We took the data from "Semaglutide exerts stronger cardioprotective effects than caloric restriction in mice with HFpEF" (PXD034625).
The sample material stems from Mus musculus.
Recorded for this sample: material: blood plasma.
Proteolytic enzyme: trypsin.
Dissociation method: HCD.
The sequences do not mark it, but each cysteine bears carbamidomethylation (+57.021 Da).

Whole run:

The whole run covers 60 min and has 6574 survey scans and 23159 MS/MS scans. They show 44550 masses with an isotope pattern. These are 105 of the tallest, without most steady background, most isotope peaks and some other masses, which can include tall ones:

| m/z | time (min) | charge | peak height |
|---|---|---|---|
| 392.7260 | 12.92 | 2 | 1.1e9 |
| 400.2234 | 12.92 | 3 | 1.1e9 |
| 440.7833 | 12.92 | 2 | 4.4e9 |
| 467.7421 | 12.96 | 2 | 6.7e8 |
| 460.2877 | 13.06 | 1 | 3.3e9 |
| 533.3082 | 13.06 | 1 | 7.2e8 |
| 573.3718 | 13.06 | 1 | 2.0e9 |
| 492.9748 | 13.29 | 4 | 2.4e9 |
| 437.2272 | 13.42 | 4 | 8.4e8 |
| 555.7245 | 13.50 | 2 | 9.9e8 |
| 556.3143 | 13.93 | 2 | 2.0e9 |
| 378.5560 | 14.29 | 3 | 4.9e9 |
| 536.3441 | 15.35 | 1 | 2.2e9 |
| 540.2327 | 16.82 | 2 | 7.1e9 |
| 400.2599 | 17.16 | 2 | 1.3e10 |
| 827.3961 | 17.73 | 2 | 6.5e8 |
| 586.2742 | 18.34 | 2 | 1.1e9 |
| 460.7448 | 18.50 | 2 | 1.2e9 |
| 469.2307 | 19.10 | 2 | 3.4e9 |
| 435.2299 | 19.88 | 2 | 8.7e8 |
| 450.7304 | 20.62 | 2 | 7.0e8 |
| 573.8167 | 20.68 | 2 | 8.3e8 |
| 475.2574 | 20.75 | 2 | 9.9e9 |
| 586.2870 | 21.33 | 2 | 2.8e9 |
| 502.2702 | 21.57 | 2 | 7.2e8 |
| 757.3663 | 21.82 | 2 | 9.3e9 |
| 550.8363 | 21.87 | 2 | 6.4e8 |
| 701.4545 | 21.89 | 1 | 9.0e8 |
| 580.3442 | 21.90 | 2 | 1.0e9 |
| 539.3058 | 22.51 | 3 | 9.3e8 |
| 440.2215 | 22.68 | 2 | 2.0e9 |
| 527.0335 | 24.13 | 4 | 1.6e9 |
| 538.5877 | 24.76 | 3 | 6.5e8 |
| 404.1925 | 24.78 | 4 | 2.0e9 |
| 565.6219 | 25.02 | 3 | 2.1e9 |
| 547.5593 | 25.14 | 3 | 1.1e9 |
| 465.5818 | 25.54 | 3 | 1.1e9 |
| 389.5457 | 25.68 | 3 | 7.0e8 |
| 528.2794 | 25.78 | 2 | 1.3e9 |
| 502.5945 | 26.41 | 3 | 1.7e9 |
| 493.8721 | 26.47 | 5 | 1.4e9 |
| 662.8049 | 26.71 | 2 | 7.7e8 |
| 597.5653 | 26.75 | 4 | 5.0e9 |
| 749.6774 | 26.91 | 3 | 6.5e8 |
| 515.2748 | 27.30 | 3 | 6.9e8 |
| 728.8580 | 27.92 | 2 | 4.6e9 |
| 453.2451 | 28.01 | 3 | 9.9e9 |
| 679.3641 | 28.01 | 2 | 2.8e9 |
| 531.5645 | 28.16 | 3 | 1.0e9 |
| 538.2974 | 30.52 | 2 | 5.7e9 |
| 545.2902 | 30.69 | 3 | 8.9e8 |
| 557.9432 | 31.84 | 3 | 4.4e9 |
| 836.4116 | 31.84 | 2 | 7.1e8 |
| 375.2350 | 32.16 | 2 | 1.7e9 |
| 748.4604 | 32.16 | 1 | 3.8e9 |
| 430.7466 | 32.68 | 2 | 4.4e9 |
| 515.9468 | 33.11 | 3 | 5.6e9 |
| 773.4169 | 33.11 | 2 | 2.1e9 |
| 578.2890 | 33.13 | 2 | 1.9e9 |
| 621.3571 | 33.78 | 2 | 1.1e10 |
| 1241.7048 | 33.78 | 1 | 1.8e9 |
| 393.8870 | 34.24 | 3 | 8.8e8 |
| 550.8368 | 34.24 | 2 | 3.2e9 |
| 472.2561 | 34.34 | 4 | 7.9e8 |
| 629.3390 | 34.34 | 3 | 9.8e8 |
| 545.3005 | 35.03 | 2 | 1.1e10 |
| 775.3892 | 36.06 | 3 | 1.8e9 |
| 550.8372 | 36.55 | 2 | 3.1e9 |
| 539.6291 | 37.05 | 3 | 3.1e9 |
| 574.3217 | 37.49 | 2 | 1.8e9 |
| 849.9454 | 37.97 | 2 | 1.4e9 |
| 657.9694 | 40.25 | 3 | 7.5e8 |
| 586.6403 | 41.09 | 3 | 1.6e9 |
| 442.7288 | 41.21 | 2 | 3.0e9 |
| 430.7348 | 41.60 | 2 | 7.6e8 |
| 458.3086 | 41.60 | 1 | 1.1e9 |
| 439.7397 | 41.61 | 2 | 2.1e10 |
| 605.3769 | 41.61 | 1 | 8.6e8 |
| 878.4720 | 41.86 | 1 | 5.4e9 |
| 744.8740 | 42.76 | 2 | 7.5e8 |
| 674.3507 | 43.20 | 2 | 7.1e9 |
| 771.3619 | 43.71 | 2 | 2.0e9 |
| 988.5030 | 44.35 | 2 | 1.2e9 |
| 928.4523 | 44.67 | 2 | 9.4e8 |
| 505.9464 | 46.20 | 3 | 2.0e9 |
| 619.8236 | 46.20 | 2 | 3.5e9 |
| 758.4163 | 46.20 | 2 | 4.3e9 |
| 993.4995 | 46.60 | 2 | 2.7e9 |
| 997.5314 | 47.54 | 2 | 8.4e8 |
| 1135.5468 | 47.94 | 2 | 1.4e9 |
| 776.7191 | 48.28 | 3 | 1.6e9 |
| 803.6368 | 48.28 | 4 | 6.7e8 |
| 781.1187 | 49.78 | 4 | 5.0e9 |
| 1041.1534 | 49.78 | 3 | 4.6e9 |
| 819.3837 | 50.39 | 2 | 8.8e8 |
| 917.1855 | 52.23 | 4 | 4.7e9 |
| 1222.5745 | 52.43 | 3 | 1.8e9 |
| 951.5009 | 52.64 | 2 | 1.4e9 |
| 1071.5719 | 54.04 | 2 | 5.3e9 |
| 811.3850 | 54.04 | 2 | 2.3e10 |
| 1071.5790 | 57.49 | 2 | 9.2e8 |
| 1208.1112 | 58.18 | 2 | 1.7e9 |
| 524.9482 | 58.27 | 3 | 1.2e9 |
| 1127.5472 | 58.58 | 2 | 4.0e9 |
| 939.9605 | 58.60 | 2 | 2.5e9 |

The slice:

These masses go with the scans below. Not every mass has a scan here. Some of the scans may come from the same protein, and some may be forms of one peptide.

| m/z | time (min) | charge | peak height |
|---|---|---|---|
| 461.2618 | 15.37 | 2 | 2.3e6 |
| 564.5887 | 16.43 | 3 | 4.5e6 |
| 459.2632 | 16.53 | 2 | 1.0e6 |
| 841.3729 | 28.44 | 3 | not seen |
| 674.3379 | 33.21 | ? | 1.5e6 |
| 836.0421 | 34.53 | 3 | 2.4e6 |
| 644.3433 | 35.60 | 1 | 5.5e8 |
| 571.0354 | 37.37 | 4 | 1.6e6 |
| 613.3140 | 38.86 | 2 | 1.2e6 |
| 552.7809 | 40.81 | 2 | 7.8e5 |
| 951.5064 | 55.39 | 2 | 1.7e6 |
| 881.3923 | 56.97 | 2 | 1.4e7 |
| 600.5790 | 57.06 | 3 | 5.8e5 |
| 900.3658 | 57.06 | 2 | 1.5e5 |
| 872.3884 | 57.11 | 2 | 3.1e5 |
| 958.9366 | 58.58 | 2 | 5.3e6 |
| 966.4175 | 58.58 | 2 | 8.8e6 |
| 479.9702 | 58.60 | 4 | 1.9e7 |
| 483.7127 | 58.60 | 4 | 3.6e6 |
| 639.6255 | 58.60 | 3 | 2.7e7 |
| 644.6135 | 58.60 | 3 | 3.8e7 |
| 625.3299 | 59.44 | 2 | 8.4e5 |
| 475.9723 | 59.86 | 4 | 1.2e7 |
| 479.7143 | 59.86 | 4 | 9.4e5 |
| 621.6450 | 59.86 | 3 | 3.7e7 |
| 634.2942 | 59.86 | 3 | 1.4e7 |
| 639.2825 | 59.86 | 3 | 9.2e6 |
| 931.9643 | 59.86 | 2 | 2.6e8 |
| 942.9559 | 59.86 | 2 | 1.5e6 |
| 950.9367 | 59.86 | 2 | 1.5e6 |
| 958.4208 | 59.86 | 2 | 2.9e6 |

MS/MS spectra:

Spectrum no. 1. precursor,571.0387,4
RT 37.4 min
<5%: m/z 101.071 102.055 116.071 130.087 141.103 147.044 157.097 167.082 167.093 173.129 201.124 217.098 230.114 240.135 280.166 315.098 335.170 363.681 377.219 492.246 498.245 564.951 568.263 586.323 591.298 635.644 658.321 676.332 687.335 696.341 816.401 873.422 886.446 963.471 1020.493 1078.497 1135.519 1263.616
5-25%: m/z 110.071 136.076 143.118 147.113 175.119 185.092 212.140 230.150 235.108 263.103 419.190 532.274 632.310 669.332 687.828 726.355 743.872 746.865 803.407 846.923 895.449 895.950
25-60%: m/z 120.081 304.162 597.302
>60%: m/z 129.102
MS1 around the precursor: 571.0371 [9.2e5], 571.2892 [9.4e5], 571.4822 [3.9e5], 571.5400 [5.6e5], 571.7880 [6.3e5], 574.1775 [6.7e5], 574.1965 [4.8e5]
Interpretation: not identified

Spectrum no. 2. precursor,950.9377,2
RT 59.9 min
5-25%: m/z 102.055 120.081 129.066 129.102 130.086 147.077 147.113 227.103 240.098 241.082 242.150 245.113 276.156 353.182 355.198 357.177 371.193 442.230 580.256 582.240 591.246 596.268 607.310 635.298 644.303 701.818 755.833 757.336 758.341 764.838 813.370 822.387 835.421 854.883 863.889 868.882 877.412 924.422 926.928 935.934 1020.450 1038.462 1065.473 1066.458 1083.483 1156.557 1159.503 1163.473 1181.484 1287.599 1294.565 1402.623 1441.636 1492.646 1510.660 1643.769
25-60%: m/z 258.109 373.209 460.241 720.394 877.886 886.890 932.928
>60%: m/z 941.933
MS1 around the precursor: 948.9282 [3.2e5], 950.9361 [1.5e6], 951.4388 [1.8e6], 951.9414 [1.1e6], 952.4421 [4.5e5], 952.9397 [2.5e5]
Interpretation: unidentified

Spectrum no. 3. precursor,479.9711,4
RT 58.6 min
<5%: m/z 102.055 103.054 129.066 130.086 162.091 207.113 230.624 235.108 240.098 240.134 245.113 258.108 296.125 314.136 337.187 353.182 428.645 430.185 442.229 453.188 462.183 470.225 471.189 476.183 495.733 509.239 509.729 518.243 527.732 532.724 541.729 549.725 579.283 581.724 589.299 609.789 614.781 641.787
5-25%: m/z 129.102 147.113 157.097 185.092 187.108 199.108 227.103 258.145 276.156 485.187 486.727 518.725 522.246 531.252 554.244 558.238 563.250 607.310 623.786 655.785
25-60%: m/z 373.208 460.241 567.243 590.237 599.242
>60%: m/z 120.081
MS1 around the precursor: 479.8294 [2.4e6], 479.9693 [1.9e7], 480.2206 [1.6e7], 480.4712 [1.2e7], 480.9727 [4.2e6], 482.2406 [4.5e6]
Interpretation: EQLQDM(ox)GLIDLFSPEK and a calcium ion in place of two protons (+37.947 Da), position not fixed by the fragments (confidence 40%)
Source protein: Antithrombin-III (Serpinc1, P32261), if the peptide is right
Assignments: 120.081 -> immonium F; 373.208 -> y3; 460.241 -> y4; 147.113 -> y1; 258.145 -> y2-H2O; 227.103 -> int. PE; 607.310 -> y5; 129.102 -> y1-H2O; 276.156 -> y2; 199.108 -> int. PE-CO; 157.097 -> int. SP-CO; 185.092 -> int. SP; 187.108 -> y3++; 130.086 -> y1-NH3; 230.624 -> y4++; 102.055 -> a1; 314.136 -> int. SPE; 296.125 -> int. SPE-H2O; 442.229 -> y4-H2O; 207.113 -> int. FS-CO; 589.299 -> y5-H2O; 353.182 -> b3-H2O; 235.108 -> int. FS; 240.098 -> b2-H2O; 258.108 -> b2

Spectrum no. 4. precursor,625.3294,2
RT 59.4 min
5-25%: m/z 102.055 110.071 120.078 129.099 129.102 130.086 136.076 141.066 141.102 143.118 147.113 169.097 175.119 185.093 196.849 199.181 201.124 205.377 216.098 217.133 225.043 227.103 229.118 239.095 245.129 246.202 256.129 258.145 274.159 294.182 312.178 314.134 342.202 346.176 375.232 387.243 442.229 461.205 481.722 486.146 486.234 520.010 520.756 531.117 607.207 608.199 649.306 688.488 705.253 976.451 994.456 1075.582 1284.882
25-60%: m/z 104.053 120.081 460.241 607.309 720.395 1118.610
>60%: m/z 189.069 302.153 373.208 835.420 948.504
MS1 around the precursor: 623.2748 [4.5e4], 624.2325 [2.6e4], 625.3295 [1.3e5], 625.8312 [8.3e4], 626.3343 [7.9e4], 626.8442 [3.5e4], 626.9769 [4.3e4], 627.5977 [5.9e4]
Interpretation: MGLIDLFSPEK (confidence 99%)
Source protein: Antithrombin-III (Serpinc1, P32261)
Assignments: 835.420 -> y7; 373.208 -> y3; 189.069 -> b2; 302.153 -> b3; 948.504 -> y8; 460.241 -> y4; 104.053 -> immonium M; 1118.610 -> y10; 120.081 -> immonium F; 607.309 -> y5; 720.395 -> y6; 129.102 -> y1-H2O; 147.113 -> y1; 130.086 -> y1-NH3; 227.103 -> int. PE; 102.055 -> immonium E; 342.202 -> int. LID; 274.159 -> a3; 201.124 -> int. ID-CO; 185.093 -> int. SP; 442.229 -> y4-H2O; 461.205 -> int. FSPE; 258.145 -> y2-H2O; 314.134 -> int. SPE; 229.118 -> int. ID

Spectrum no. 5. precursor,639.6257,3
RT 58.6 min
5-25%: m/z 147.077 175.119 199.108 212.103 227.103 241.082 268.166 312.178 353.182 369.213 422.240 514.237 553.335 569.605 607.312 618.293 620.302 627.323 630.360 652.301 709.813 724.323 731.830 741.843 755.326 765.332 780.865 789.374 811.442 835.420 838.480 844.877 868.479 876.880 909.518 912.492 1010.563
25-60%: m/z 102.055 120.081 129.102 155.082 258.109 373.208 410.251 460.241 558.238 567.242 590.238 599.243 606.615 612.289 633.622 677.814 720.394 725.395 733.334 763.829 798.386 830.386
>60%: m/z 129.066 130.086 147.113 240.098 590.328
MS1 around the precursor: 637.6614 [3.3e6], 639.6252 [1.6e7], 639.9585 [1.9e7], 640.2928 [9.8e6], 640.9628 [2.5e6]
Against scan 4, the neutral mass is about 667.21 Da heavier. Recurring here: scan 4's y1, y3, y4, y5, y6 and y7.
Interpretation: EQLQDM(ox)GLIDLFSPEK, carrying a calcium ion in place of two protons (+37.947 Da) at an undetermined site (confidence 90%)
Source protein: Antithrombin-III (Serpinc1, P32261)
Assignments: 147.113 -> y1; 130.086 -> y1-NH3; 240.098 -> b2-H2O; 129.102 -> y1-H2O; 102.055 -> a1; 373.208 -> y3; 798.386 -> y14-CH4SO++; 633.622 -> parent-H2O+++; 258.109 -> b2; 830.386 -> y14++; 120.081 -> immonium F; 720.394 -> y6; 677.814 -> y12-CH4SO++; 460.241 -> y4; 835.420 -> y7; 765.332 -> y13-NH3++; 607.312 -> y5; 353.182 -> b3-H2O; 241.082 -> b2-NH3; 709.813 -> y12++; 618.293 -> parent-CH4SO+++

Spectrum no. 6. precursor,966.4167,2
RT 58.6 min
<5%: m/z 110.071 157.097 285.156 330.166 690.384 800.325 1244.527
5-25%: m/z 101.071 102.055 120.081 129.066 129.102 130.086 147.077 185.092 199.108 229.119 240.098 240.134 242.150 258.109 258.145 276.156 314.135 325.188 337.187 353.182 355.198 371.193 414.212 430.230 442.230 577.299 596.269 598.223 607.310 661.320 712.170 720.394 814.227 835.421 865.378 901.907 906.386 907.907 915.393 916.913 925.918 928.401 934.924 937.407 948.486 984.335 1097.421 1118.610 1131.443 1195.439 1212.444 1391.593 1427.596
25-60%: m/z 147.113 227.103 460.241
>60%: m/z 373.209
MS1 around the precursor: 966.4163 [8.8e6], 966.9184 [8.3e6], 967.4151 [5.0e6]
Compared with scan 5, the neutral mass is about 14.96 Da heavier. Recurring here: that scan's b2, y1, y3, y4, y5, y6 and y7.
Interpretation: EQLQDM(ox)GLIDLFSPEK with an iron(III) ion in place of three protons (+52.911 Da) (unlocalised) (confidence 90%)
Source protein: Antithrombin-III (Serpinc1, P32261)
Assignments: 373.209 -> y3; 460.241 -> y4; 147.113 -> y1; 227.103 -> int. PE; 258.109 -> b2; 129.102 -> y1-H2O; 120.081 -> immonium F; 130.086 -> y1-NH3; 240.098 -> b2-H2O; 607.310 -> y5; 720.394 -> y6; 1118.610 -> y10; 371.193 -> b3; 835.421 -> y7; 199.108 -> int. PE-CO; 353.182 -> b3-H2O; 276.156 -> y2; 258.145 -> y2-H2O; 1212.444 -> b10; 185.092 -> int. SP; 355.198 -> y3-H2O; 984.335 -> b8; 314.135 -> int. SPE; 442.230 -> y4-H2O; 102.055 -> a1; 101.071 -> immonium Q; 242.150 -> int. QL; 1097.421 -> b9; 814.227 -> b6; 229.119 -> int. ID; 157.097 -> int. SP-CO

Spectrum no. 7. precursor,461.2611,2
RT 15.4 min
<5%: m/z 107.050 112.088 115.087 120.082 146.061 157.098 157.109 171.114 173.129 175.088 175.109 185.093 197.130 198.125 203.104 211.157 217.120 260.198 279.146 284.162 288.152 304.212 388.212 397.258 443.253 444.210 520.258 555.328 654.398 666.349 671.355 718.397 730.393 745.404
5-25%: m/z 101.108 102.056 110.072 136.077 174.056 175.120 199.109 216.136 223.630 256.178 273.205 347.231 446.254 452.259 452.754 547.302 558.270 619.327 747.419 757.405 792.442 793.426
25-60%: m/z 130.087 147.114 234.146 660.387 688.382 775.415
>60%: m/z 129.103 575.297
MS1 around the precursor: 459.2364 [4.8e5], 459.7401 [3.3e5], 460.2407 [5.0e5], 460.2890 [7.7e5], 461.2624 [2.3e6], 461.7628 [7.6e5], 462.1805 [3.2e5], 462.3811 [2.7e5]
Interpretation: RVW(kyn)ELSK (confidence 90%)
Source protein: Antithrombin-III (Serpinc1, P32261)
Assignments: 575.297 -> b4; 129.103 -> y1-H2O; 147.114 -> y1; 234.146 -> y2; 688.382 -> b5; 130.087 -> y1-NH3; 775.415 -> b6; 660.387 -> a5; 216.136 -> y2-H2O; 747.419 -> a6; 547.302 -> a4; 757.405 -> b6-H2O; 446.254 -> b3; 452.259 -> parent-H2O++; 347.231 -> y3; 558.270 -> b4-NH3; 256.178 -> b2; 452.754 -> parent-NH3++; 101.108 -> immonium K; 102.056 -> immonium E; 112.088 -> immonium R-NH3; 217.120 -> y2-NH3; 671.355 -> b5-NH3; 288.152 -> b4++; 388.212 -> b6++; 279.146 -> b4-H2O++; 666.349 -> y5

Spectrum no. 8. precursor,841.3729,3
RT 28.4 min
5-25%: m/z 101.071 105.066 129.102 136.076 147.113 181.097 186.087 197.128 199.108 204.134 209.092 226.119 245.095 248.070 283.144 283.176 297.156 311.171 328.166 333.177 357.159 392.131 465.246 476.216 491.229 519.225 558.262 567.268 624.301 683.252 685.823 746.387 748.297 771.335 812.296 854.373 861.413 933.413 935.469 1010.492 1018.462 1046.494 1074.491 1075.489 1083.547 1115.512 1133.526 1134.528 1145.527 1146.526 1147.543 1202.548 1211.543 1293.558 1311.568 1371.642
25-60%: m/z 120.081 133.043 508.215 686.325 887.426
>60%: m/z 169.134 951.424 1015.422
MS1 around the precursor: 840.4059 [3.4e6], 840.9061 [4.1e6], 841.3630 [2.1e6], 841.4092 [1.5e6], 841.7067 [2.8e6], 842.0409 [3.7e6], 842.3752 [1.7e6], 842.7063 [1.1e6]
Interpretation: EPFYKVDGQSCPVPM(ox)M(ox)YQEGK (confidence 90%)
Source protein: Antithrombin-III (Serpinc1, P32261)
Assignments: 1015.422 -> y8; 951.424 -> y8-CH4SO; 508.215 -> y8++; 133.043 -> immonium C(cam); 120.081 -> immonium F; 476.216 -> y8-CH4SO++; 1147.543 -> y10-CH4SO; 1211.543 -> y10; 129.102 -> y1-H2O; 204.134 -> y2; 861.413 -> b7-H2O; 101.071 -> immonium Q; 746.387 -> b6-H2O; 136.076 -> immonium Y; 209.092 -> b2-H2O; 1293.558 -> b11-H2O; 357.159 -> int. CPV; 519.225 -> b4-H2O; 1046.494 -> b9-H2O; 1134.528 -> b10-H2O M+1; 1133.526 -> b10-H2O; 199.108 -> a2; 567.268 -> b10-H2O++; 771.335 -> y6; 624.301 -> y5; 147.113 -> y1; 812.296 -> int. PM(ox)M(ox)YQE; 333.177 -> y3; 683.252 -> int. PM(ox)M(ox)YQ; 1311.568 -> b11; 854.373 -> y7-CH4SO; 392.131 -> int. PM(ox)M(ox)

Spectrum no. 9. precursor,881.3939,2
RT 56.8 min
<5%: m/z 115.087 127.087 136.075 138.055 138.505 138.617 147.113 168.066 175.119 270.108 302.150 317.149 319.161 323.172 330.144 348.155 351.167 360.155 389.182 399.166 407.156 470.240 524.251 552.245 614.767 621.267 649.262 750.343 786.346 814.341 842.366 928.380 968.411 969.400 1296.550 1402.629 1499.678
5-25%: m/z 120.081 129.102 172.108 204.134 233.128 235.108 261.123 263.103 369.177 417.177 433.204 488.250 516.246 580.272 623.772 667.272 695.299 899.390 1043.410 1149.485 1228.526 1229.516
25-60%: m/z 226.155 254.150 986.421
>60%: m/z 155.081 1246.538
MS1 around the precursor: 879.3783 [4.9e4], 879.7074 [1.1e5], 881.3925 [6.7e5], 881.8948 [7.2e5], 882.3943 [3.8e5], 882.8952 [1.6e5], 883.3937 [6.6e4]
Interpretation: DFPGVPYSGFDFNDGK (confidence 99%)
Source protein: Alpha-amylase 1 (Amy1, P00687)
Assignments: 1246.538 -> y11; 155.081 -> int. PG; 254.150 -> int. PGV; 986.421 -> y9; 417.177 -> b4; 235.108 -> a2; 623.772 -> y11++; 580.272 -> y5; 1149.485 -> y10; 263.103 -> b2; 899.390 -> y8; 488.250 -> a5; 233.128 -> int. PY-CO; 695.299 -> y6; 1229.516 -> y11-NH3; 516.246 -> b5; 1228.526 -> y11-H2O; 120.081 -> immonium F; 667.272 -> int. PYSGFD; 261.123 -> int. PY; 433.204 -> y4; 204.134 -> y2; 129.102 -> y1-H2O; 399.166 -> b4-H2O; 750.343 -> y14++; 389.182 -> a4; 127.087 -> int. PG-CO; 360.155 -> b3; 348.155 -> int. PYS; 1402.629 -> y13; 1499.678 -> y14; 842.366 -> y7; 147.113 -> y1; 330.144 -> int. PYS-H2O; 968.411 -> y9-H2O; 552.245 -> int. PYSGF; 136.075 -> immonium Y; 614.767 -> y11-H2O++; 319.161 -> y3; 302.150 -> int. FPG; 969.400 -> y9-NH3; 407.156 -> int. SGFD

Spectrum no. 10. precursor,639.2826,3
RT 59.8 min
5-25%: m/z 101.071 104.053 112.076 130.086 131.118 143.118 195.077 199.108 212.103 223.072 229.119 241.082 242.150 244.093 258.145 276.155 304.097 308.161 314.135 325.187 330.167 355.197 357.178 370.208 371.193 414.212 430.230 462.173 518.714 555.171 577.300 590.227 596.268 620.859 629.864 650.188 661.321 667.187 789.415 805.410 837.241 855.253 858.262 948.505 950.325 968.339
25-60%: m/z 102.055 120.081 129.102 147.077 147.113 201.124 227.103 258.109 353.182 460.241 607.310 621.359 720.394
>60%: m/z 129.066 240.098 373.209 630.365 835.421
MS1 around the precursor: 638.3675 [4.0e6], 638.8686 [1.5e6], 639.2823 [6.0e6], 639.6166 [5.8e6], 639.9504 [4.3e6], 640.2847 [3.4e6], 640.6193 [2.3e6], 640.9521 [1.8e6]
Relative to scan 6, the neutral mass is about 15.99 Da lighter. Shared peaks include that scan's b3, y1, y2, y3, y4, y5, y6 and y7. Moved by the same mass: that scan's b8 to 968.339.
Interpretation: EQLQDMGLIDLFSPEK with an iron(III) ion in place of three protons (+52.911 Da) (unlocalised) (confidence 90%)
Source protein: Antithrombin-III (Serpinc1, P32261)
Assignments: 373.209 -> y3; 240.098 -> b2-H2O; 835.421 -> y7; 147.113 -> y1; 460.241 -> y4; 120.081 -> immonium F; 102.055 -> a1; 258.109 -> b2; 607.310 -> y5; 353.182 -> b3-H2O; 720.394 -> y6; 227.103 -> int. PE; 201.124 -> int. ID-CO; 129.102 -> y1-H2O; 242.150 -> int. QL; 130.086 -> y1-NH3; 371.193 -> b3; 101.071 -> immonium Q; 229.119 -> int. ID; 104.053 -> immonium M; 241.082 -> b2-NH3; 258.145 -> y2-H2O; 948.505 -> y8; 667.187 -> b5; 276.155 -> y2; 855.253 -> b7; 837.241 -> b7-H2O; 314.135 -> int. SPE; 355.197 -> y3-H2O; 199.108 -> int. PE-CO; 370.208 -> int. QLQ; 950.325 -> b8-H2O; 968.339 -> b8; 596.268 -> y15+++

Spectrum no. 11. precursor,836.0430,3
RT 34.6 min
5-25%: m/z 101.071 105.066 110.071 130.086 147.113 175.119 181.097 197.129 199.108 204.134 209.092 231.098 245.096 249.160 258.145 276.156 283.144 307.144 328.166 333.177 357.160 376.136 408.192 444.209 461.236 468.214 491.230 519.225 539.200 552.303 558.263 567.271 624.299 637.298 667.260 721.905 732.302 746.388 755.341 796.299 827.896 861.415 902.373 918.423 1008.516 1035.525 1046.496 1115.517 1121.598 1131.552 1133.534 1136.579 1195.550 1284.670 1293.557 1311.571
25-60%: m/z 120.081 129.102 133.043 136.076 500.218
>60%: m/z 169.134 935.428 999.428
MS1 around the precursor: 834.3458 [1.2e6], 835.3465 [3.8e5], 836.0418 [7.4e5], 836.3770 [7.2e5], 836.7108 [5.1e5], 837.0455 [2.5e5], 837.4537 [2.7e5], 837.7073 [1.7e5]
Relative to scan 8, this peptide measures about 15.99 Da lighter. The peaks in common include scan 8's b11, y1, y2, y3 and y5. Moved by the same mass, divided by the ion's charge: scan 8's y6 to 755.341, y8 to 999.428, y8++ to 500.218, y10 to 1195.550.
Interpretation: EPFYKVDGQSCPVPM(ox)MYQEGK (confidence 90%)
Source protein: Antithrombin-III (Serpinc1, P32261)
Assignments: 999.428 -> y8; 935.428 -> y8-CH4SO; 169.134 -> int. PV-CO; 133.043 -> immonium C(cam); 120.081 -> immonium F; 500.218 -> y8++; 129.102 -> y1-H2O; 136.076 -> immonium Y; 1195.550 -> y10; 147.113 -> y1; 755.341 -> y6; 101.071 -> immonium Q; 861.415 -> b7-H2O; 1131.552 -> y10-CH4SO; 209.092 -> b2-H2O; 746.388 -> b6-H2O; 245.096 -> int. PM(ox); 204.134 -> y2; 197.129 -> int. PV; 624.299 -> y5; 461.236 -> y4; 519.225 -> b4-H2O; 357.160 -> int. CPV; 1133.534 -> b10-H2O; 1293.557 -> b11-H2O; 130.086 -> y1-NH3; 1046.496 -> b9-H2O; 444.209 -> y4-NH3; 667.260 -> int. PM(ox)MYQ; 796.299 -> int. PM(ox)MYQE; 199.108 -> a2; 902.373 -> y7; 1311.571 -> b11; 539.200 -> int. PM(ox)MY; 333.177 -> y3; 376.136 -> int. PM(ox)M; 408.192 -> int. PFY; 567.271 -> b10-H2O++

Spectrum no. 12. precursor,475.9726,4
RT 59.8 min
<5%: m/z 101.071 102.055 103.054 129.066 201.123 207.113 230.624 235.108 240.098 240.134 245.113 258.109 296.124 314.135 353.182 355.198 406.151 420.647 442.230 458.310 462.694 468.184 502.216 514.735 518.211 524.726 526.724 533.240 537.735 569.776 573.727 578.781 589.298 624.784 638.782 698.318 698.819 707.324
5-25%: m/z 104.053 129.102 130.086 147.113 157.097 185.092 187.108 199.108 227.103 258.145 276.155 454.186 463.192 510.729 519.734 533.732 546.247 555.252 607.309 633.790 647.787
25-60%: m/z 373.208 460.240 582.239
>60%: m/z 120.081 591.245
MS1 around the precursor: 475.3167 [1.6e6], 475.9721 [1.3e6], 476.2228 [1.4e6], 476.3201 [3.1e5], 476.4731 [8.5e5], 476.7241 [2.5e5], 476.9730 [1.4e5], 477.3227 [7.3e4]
Interpretation: EQLQDMGLIDLFSPEK with a calcium ion in place of two protons (+37.947 Da); the site is not settled (confidence 40%)
Source protein: Antithrombin-III (Serpinc1, P32261), if the peptide is right
Assignments: 120.081 -> immonium F; 373.208 -> y3; 460.240 -> y4; 147.113 -> y1; 258.145 -> y2-H2O; 227.103 -> int. PE; 187.108 -> y3++; 276.155 -> y2; 607.309 -> y5; 199.108 -> int. PE-CO; 129.102 -> y1-H2O; 157.097 -> int. SP-CO; 185.092 -> int. SP; 104.053 -> immonium M; 130.086 -> y1-NH3; 102.055 -> a1; 240.098 -> b2-H2O; 230.624 -> y4++; 258.109 -> b2; 314.135 -> int. SPE; 442.230 -> y4-H2O; 353.182 -> b3-H2O; 207.113 -> int. FS-CO; 589.298 -> y5-H2O; 296.124 -> int. SPE-H2O; 101.071 -> immonium Q; 235.108 -> int. FS; 355.198 -> y3-H2O

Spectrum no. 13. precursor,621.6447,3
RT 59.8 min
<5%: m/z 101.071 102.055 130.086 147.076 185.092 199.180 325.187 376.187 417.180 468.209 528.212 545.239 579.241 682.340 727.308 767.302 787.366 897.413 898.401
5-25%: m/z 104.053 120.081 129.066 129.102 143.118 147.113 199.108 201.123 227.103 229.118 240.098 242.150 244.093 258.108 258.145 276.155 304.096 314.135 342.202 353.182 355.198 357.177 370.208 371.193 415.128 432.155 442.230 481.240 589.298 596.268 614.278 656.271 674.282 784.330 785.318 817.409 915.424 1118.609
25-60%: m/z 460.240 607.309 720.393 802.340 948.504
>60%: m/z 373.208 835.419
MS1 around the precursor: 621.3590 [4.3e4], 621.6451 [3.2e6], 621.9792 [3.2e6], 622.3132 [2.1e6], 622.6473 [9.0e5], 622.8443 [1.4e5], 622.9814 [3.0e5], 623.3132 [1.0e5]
Compared with scan 10, this peptide measures about 52.91 Da lighter. Recurring here: that scan's y1, y2, y3, y4, y5, y6, y7 and y8. Moved by the same mass: scan 10's b5 to 614.278, b7 to 802.340, b8 to 915.424.
Interpretation: EQLQDMGLIDLFSPEK (confidence 99%)
Source protein: Antithrombin-III (Serpinc1, P32261)
Assignments: 835.419 -> y7; 373.208 -> y3; 460.240 -> y4; 607.309 -> y5; 720.393 -> y6; 948.504 -> y8; 802.340 -> b7; 596.268 -> b5-H2O; 229.118 -> int. ID; 120.081 -> immonium F; 201.123 -> int. ID-CO; 104.053 -> immonium M; 227.103 -> int. PE; 784.330 -> b7-H2O; 614.278 -> b5; 353.182 -> b3-H2O; 147.113 -> y1; 240.098 -> b2-H2O; 258.108 -> b2; 915.424 -> b8; 357.177 -> int. LQD; 242.150 -> int. QL; 276.155 -> y2; 1118.609 -> y10; 785.318 -> b7-NH3; 244.093 -> int. QD; 304.096 -> int. DMG; 355.198 -> y3-H2O; 817.409 -> y7-H2O; 258.145 -> y2-H2O; 129.102 -> y1-H2O; 370.208 -> int. QLQ; 199.108 -> int. PE-CO; 442.230 -> y4-H2O; 342.202 -> int. LID; 481.240 -> b4-H2O; 432.155 -> int. QDMG; 589.298 -> y5-H2O; 314.135 -> int. SPE; 371.193 -> b3; 130.086 -> y1-NH3; 897.413 -> b8-H2O; 376.187 -> int. DLF; 101.071 -> immonium Q; 102.055 -> a1; 727.308 -> b6-H2O; 898.401 -> b8-NH3; 417.180 -> int. DMGL; 185.092 -> int. SP

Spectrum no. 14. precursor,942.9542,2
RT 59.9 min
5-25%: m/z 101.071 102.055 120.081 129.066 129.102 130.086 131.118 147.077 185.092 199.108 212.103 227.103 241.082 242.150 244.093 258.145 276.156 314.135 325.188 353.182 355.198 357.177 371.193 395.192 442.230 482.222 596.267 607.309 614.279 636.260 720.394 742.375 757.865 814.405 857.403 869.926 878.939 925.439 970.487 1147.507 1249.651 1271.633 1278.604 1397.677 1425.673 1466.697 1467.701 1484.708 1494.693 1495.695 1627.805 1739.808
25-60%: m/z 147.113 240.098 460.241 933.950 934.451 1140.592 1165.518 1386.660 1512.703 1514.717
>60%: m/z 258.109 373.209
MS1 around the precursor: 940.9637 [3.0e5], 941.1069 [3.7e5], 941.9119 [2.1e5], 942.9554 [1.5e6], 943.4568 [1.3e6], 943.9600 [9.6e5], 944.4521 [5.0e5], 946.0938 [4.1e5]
Interpretation: no peptide assigned

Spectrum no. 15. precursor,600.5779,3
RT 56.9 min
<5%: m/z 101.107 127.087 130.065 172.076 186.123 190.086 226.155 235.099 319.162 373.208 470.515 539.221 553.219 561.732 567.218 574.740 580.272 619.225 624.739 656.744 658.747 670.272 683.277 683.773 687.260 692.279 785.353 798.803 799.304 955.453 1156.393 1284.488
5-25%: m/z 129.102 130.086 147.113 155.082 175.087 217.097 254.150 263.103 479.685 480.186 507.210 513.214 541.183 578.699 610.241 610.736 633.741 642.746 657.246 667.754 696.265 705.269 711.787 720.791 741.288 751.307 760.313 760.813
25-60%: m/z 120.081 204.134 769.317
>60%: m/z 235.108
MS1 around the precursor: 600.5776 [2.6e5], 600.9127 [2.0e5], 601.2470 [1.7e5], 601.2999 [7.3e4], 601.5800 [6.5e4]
Compared with scan 9, the neutral mass is about 37.94 Da heavier. The peaks in common include that scan's b2, y1, y2, y3 and y5. Moved by the same mass, divided by the ion's charge: scan 9's y11 to 1284.488, y11++ to 642.746, y14++ to 769.317.
Interpretation: DFPGVPYSGFDFNDGK + a calcium ion in place of two protons (+37.947 Da) (site open) (confidence 90%)
Source protein: Alpha-amylase 1 (Amy1, P00687)
Assignments: 235.108 -> a2; 120.081 -> immonium F; 769.317 -> y14++; 204.134 -> y2; 155.082 -> int. PG; 720.791 -> y13++; 129.102 -> y1-H2O; 642.746 -> y11++; 513.214 -> y14+++; 760.813 -> y14-H2O++ M+1; 760.313 -> y14-H2O++; 711.787 -> y13-H2O++; 130.086 -> y1-NH3; 633.741 -> y11-H2O++; 147.113 -> y1; 254.150 -> int. PGV; 263.103 -> b2; 683.773 -> y12-NH3++; 580.272 -> y5; 101.107 -> immonium K; 127.087 -> int. PG-CO; 319.162 -> y3; 1284.488 -> y11; 683.277 -> y12-H2O++; 186.123 -> y2-H2O; 692.279 -> y12++

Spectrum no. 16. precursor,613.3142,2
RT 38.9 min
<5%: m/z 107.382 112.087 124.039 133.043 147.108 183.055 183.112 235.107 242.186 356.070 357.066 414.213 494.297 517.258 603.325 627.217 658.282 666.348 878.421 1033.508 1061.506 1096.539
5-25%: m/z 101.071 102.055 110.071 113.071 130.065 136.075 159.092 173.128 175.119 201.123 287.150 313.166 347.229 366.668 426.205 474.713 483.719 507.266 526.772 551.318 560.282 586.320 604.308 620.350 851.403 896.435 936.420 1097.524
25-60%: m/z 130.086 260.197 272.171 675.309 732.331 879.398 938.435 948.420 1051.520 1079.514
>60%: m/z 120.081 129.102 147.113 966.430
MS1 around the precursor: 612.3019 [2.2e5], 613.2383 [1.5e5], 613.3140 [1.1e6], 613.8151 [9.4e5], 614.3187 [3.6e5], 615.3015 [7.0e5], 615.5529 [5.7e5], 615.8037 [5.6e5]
Interpretation: (+26)-FRTEDGFSLK (confidence 90%)
Source protein: Antithrombin-III (Serpinc1, P32261)
Assignments: 147.113 -> y1; 120.081 -> immonium F; 966.430 -> b8; 129.102 -> y1-H2O; 130.086 -> y1-NH3; 675.309 -> b5; 1051.520 -> a9; 879.398 -> b7; 948.420 -> b8-H2O; 732.331 -> b6; 1079.514 -> b9; 938.435 -> a8; 260.197 -> y2; 851.403 -> a7; 896.435 -> y8; 551.318 -> y5; 474.713 -> b8-H2O++; 347.229 -> y3; 604.308 -> parent-H2O++; 483.719 -> b8++; 173.128 -> int. SL-CO; 102.055 -> immonium E; 526.772 -> y9++; 201.123 -> int. SL; 560.282 -> b4; 313.166 -> b2-NH3; 366.668 -> b6++; 1061.506 -> b9-H2O; 183.112 -> int. SL-H2O; 235.107 -> int. FS; 658.282 -> b5-NH3; 242.186 -> y2-H2O; 878.421 -> y8-H2O; 666.348 -> y6; 112.087 -> immonium R-NH3; 414.213 -> b3-NH3; 494.297 -> y4

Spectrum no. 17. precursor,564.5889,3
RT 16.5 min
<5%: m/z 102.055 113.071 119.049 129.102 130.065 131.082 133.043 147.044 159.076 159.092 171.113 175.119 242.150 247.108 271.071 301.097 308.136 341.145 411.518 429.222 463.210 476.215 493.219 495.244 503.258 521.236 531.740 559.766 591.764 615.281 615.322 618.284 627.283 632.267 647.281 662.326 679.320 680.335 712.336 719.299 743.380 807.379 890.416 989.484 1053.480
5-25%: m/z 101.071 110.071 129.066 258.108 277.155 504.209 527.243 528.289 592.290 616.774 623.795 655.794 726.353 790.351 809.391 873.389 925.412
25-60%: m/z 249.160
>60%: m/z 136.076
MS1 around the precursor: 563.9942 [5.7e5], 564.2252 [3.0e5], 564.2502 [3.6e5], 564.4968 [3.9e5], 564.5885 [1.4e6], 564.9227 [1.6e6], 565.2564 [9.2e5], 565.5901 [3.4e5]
Interpretation: no reliable match

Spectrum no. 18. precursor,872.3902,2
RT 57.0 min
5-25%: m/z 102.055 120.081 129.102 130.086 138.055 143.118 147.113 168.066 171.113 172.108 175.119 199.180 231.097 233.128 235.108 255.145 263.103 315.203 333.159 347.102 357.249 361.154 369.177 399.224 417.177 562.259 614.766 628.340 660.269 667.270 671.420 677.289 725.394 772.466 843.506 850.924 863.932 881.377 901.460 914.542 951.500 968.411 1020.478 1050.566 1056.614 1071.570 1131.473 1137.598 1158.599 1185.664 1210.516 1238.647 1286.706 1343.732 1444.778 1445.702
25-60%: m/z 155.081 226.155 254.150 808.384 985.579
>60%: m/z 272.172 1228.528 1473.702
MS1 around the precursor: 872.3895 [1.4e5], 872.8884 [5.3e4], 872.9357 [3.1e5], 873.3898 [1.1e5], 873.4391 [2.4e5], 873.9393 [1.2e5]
Compared with scan 9, the neutral mass is about 18.01 Da lighter. The peaks in common include scan 9's b2, b4 and y1. Moved by the same mass: scan 9's y5 to 562.259, y6 to 677.289, y8 to 881.377, y9 to 968.411, y10 to 1131.473.
Interpretation: DFPGVPYSGFDFND(-h2o)GK (confidence 80%)
Source protein: Alpha-amylase 1 (Amy1, P00687), if the peptide is right
Assignments: 1228.528 -> y11; 254.150 -> int. PGV; 968.411 -> y9; 120.081 -> immonium F; 235.108 -> a2; 417.177 -> b4; 562.259 -> y5; 1131.473 -> y10; 129.102 -> y1-H2O; 614.766 -> y11++; 263.103 -> b2; 677.289 -> y6; 881.377 -> y8; 147.113 -> y1; 660.269 -> y6-NH3; 1210.516 -> y11-H2O; 130.086 -> y1-NH3; 667.270 -> int. PYSGFD

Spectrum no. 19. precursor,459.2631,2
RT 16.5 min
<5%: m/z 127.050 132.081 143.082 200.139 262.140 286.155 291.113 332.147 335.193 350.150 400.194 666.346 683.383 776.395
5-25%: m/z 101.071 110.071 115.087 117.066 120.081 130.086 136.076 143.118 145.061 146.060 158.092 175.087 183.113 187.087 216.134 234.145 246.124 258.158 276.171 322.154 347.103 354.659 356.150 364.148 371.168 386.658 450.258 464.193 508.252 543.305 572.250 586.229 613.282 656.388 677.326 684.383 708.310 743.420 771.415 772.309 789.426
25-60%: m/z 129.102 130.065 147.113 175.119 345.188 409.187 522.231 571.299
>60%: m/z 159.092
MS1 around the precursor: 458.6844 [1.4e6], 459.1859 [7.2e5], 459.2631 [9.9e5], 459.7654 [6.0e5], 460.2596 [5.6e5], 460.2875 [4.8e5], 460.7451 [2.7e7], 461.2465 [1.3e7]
Against scan 7, this peptide measures about 4.00 Da lighter. The peaks in common include that scan's y1 and y2. Moved by the same mass, divided by the ion's charge: scan 7's b4 to 571.299, b4++ to 286.155, b5 to 684.383, b6 to 771.415.
Interpretation: RVWELSK (confidence 75%)
Source protein: Antithrombin-III (Serpinc1, P32261), if the peptide is right
Assignments: 159.092 -> immonium W; 571.299 -> b4; 129.102 -> y1-H2O; 147.113 -> y1; 130.086 -> y1-NH3; 234.145 -> y2; 684.383 -> b5; 771.415 -> b6; 656.388 -> a5; 216.134 -> y2-H2O; 743.420 -> a6; 543.305 -> a4; 450.258 -> parent-H2O++; 286.155 -> b4++

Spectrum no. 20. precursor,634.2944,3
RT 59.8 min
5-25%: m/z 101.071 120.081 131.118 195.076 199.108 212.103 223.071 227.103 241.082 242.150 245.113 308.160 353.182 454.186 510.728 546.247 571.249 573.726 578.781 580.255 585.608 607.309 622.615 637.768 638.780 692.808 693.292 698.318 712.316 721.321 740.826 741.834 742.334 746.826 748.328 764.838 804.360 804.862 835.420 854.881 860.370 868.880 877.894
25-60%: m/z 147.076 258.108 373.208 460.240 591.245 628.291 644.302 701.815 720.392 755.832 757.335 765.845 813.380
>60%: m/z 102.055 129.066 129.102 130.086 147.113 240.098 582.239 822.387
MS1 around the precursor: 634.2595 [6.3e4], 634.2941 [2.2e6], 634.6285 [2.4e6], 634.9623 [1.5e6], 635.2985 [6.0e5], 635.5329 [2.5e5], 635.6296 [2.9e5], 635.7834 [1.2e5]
Interpretation: unidentified

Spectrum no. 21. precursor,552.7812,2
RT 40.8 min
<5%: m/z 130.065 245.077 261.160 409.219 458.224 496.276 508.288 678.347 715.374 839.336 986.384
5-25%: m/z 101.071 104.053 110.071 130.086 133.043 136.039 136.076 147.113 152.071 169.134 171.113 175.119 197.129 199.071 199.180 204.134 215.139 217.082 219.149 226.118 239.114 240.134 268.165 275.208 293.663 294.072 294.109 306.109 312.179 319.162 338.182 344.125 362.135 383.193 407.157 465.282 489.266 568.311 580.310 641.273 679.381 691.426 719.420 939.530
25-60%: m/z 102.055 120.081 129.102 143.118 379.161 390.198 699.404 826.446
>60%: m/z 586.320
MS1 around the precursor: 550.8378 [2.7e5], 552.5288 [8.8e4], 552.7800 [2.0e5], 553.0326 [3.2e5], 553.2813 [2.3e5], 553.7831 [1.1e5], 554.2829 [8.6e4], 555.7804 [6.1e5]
Interpretation: VSSSKPEENK (confidence 60%)
Assignments: 586.320 -> b6; 129.102 -> y1-H2O; 102.055 -> immonium E; 390.198 -> y3; 147.113 -> y1; 130.086 -> y1-NH3; 489.266 -> b5; 568.311 -> b6-H2O; 293.663 -> b6++

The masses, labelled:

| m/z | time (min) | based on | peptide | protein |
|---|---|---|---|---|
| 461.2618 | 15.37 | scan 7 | RVW(kyn)ELSK | Serpinc1 |
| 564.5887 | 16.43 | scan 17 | unlabelled | - |
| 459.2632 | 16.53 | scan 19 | RVWELSK (uncertain) | Serpinc1, if the peptide is right |
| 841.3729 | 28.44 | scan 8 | EPFYKVDGQSCPVPM(ox)M(ox)YQEGK | Serpinc1 |
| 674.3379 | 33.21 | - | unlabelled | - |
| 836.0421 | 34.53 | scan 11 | EPFYKVDGQSCPVPM(ox)MYQEGK | Serpinc1 |
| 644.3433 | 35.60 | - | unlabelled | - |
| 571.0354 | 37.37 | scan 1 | unlabelled | - |
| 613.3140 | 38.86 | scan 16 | (+26)-FRTEDGFSLK | Serpinc1 |
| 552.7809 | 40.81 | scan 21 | VSSSKPEENK (uncertain) | - |
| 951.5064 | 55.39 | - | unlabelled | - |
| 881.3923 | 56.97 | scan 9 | DFPGVPYSGFDFNDGK | Amy1 |
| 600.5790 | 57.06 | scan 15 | DFPGVPYSGFDFNDGK with a calcium ion in place of two protons (+37.947 Da); the site is not settled | Amy1 |
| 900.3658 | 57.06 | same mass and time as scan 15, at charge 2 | DFPGVPYSGFDFNDGK with a calcium ion in place of two protons (+37.947 Da) (unlocalised) | Amy1 |
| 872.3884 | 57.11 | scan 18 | DFPGVPYSGFDFND(-h2o)GK (uncertain) | Amy1, if the peptide is right |
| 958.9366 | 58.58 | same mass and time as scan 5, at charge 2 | EQLQDM(ox)GLIDLFSPEK, carrying a calcium ion in place of two protons (+37.947 Da) at an undetermined site | Serpinc1 |
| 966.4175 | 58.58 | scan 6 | EQLQDM(ox)GLIDLFSPEK and an iron(III) ion in place of three protons (+52.911 Da), position not fixed by the fragments | Serpinc1 |
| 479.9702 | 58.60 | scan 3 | EQLQDM(ox)GLIDLFSPEK, carrying a calcium ion in place of two protons (+37.947 Da) at an undetermined site (only a guess) | Serpinc1, if the peptide is right |
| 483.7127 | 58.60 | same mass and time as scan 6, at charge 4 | EQLQDM(ox)GLIDLFSPEK with an iron(III) ion in place of three protons (+52.911 Da) (unlocalised) | Serpinc1 |
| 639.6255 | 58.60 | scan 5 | EQLQDM(ox)GLIDLFSPEK and a calcium ion in place of two protons (+37.947 Da), position not fixed by the fragments | Serpinc1 |
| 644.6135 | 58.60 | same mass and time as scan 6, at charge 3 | EQLQDM(ox)GLIDLFSPEK, carrying an iron(III) ion in place of three protons (+52.911 Da) at an undetermined site | Serpinc1 |
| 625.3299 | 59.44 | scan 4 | MGLIDLFSPEK | Serpinc1 |
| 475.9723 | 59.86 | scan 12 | EQLQDMGLIDLFSPEK + a calcium ion in place of two protons (+37.947 Da) (site open) (only a guess) | Serpinc1, if the peptide is right |
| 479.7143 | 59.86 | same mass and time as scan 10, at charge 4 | EQLQDMGLIDLFSPEK plus an iron(III) ion in place of three protons (+52.911 Da), site not determined | Serpinc1 |
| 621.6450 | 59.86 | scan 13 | EQLQDMGLIDLFSPEK | Serpinc1 |
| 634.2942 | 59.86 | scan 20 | unlabelled | - |
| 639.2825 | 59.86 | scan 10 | EQLQDMGLIDLFSPEK plus an iron(III) ion in place of three protons (+52.911 Da), site not determined | Serpinc1 |
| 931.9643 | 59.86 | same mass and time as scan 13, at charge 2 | EQLQDMGLIDLFSPEK | Serpinc1 |
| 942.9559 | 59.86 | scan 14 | unlabelled | - |
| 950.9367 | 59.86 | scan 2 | unlabelled | - |
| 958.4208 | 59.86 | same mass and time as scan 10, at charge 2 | EQLQDMGLIDLFSPEK and an iron(III) ion in place of three protons (+52.911 Da), position not fixed by the fragments | Serpinc1 |

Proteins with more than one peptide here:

- Scans 4, 5, 6, 7, 8, 10, 11, 13 and 16: 5 peptides of Antithrombin-III (Serpinc1, P32261). These scans cover residues 80-86, 270-290 and 356-381 of its 465 residues. Scans 3, 12 and 19 may belong here too.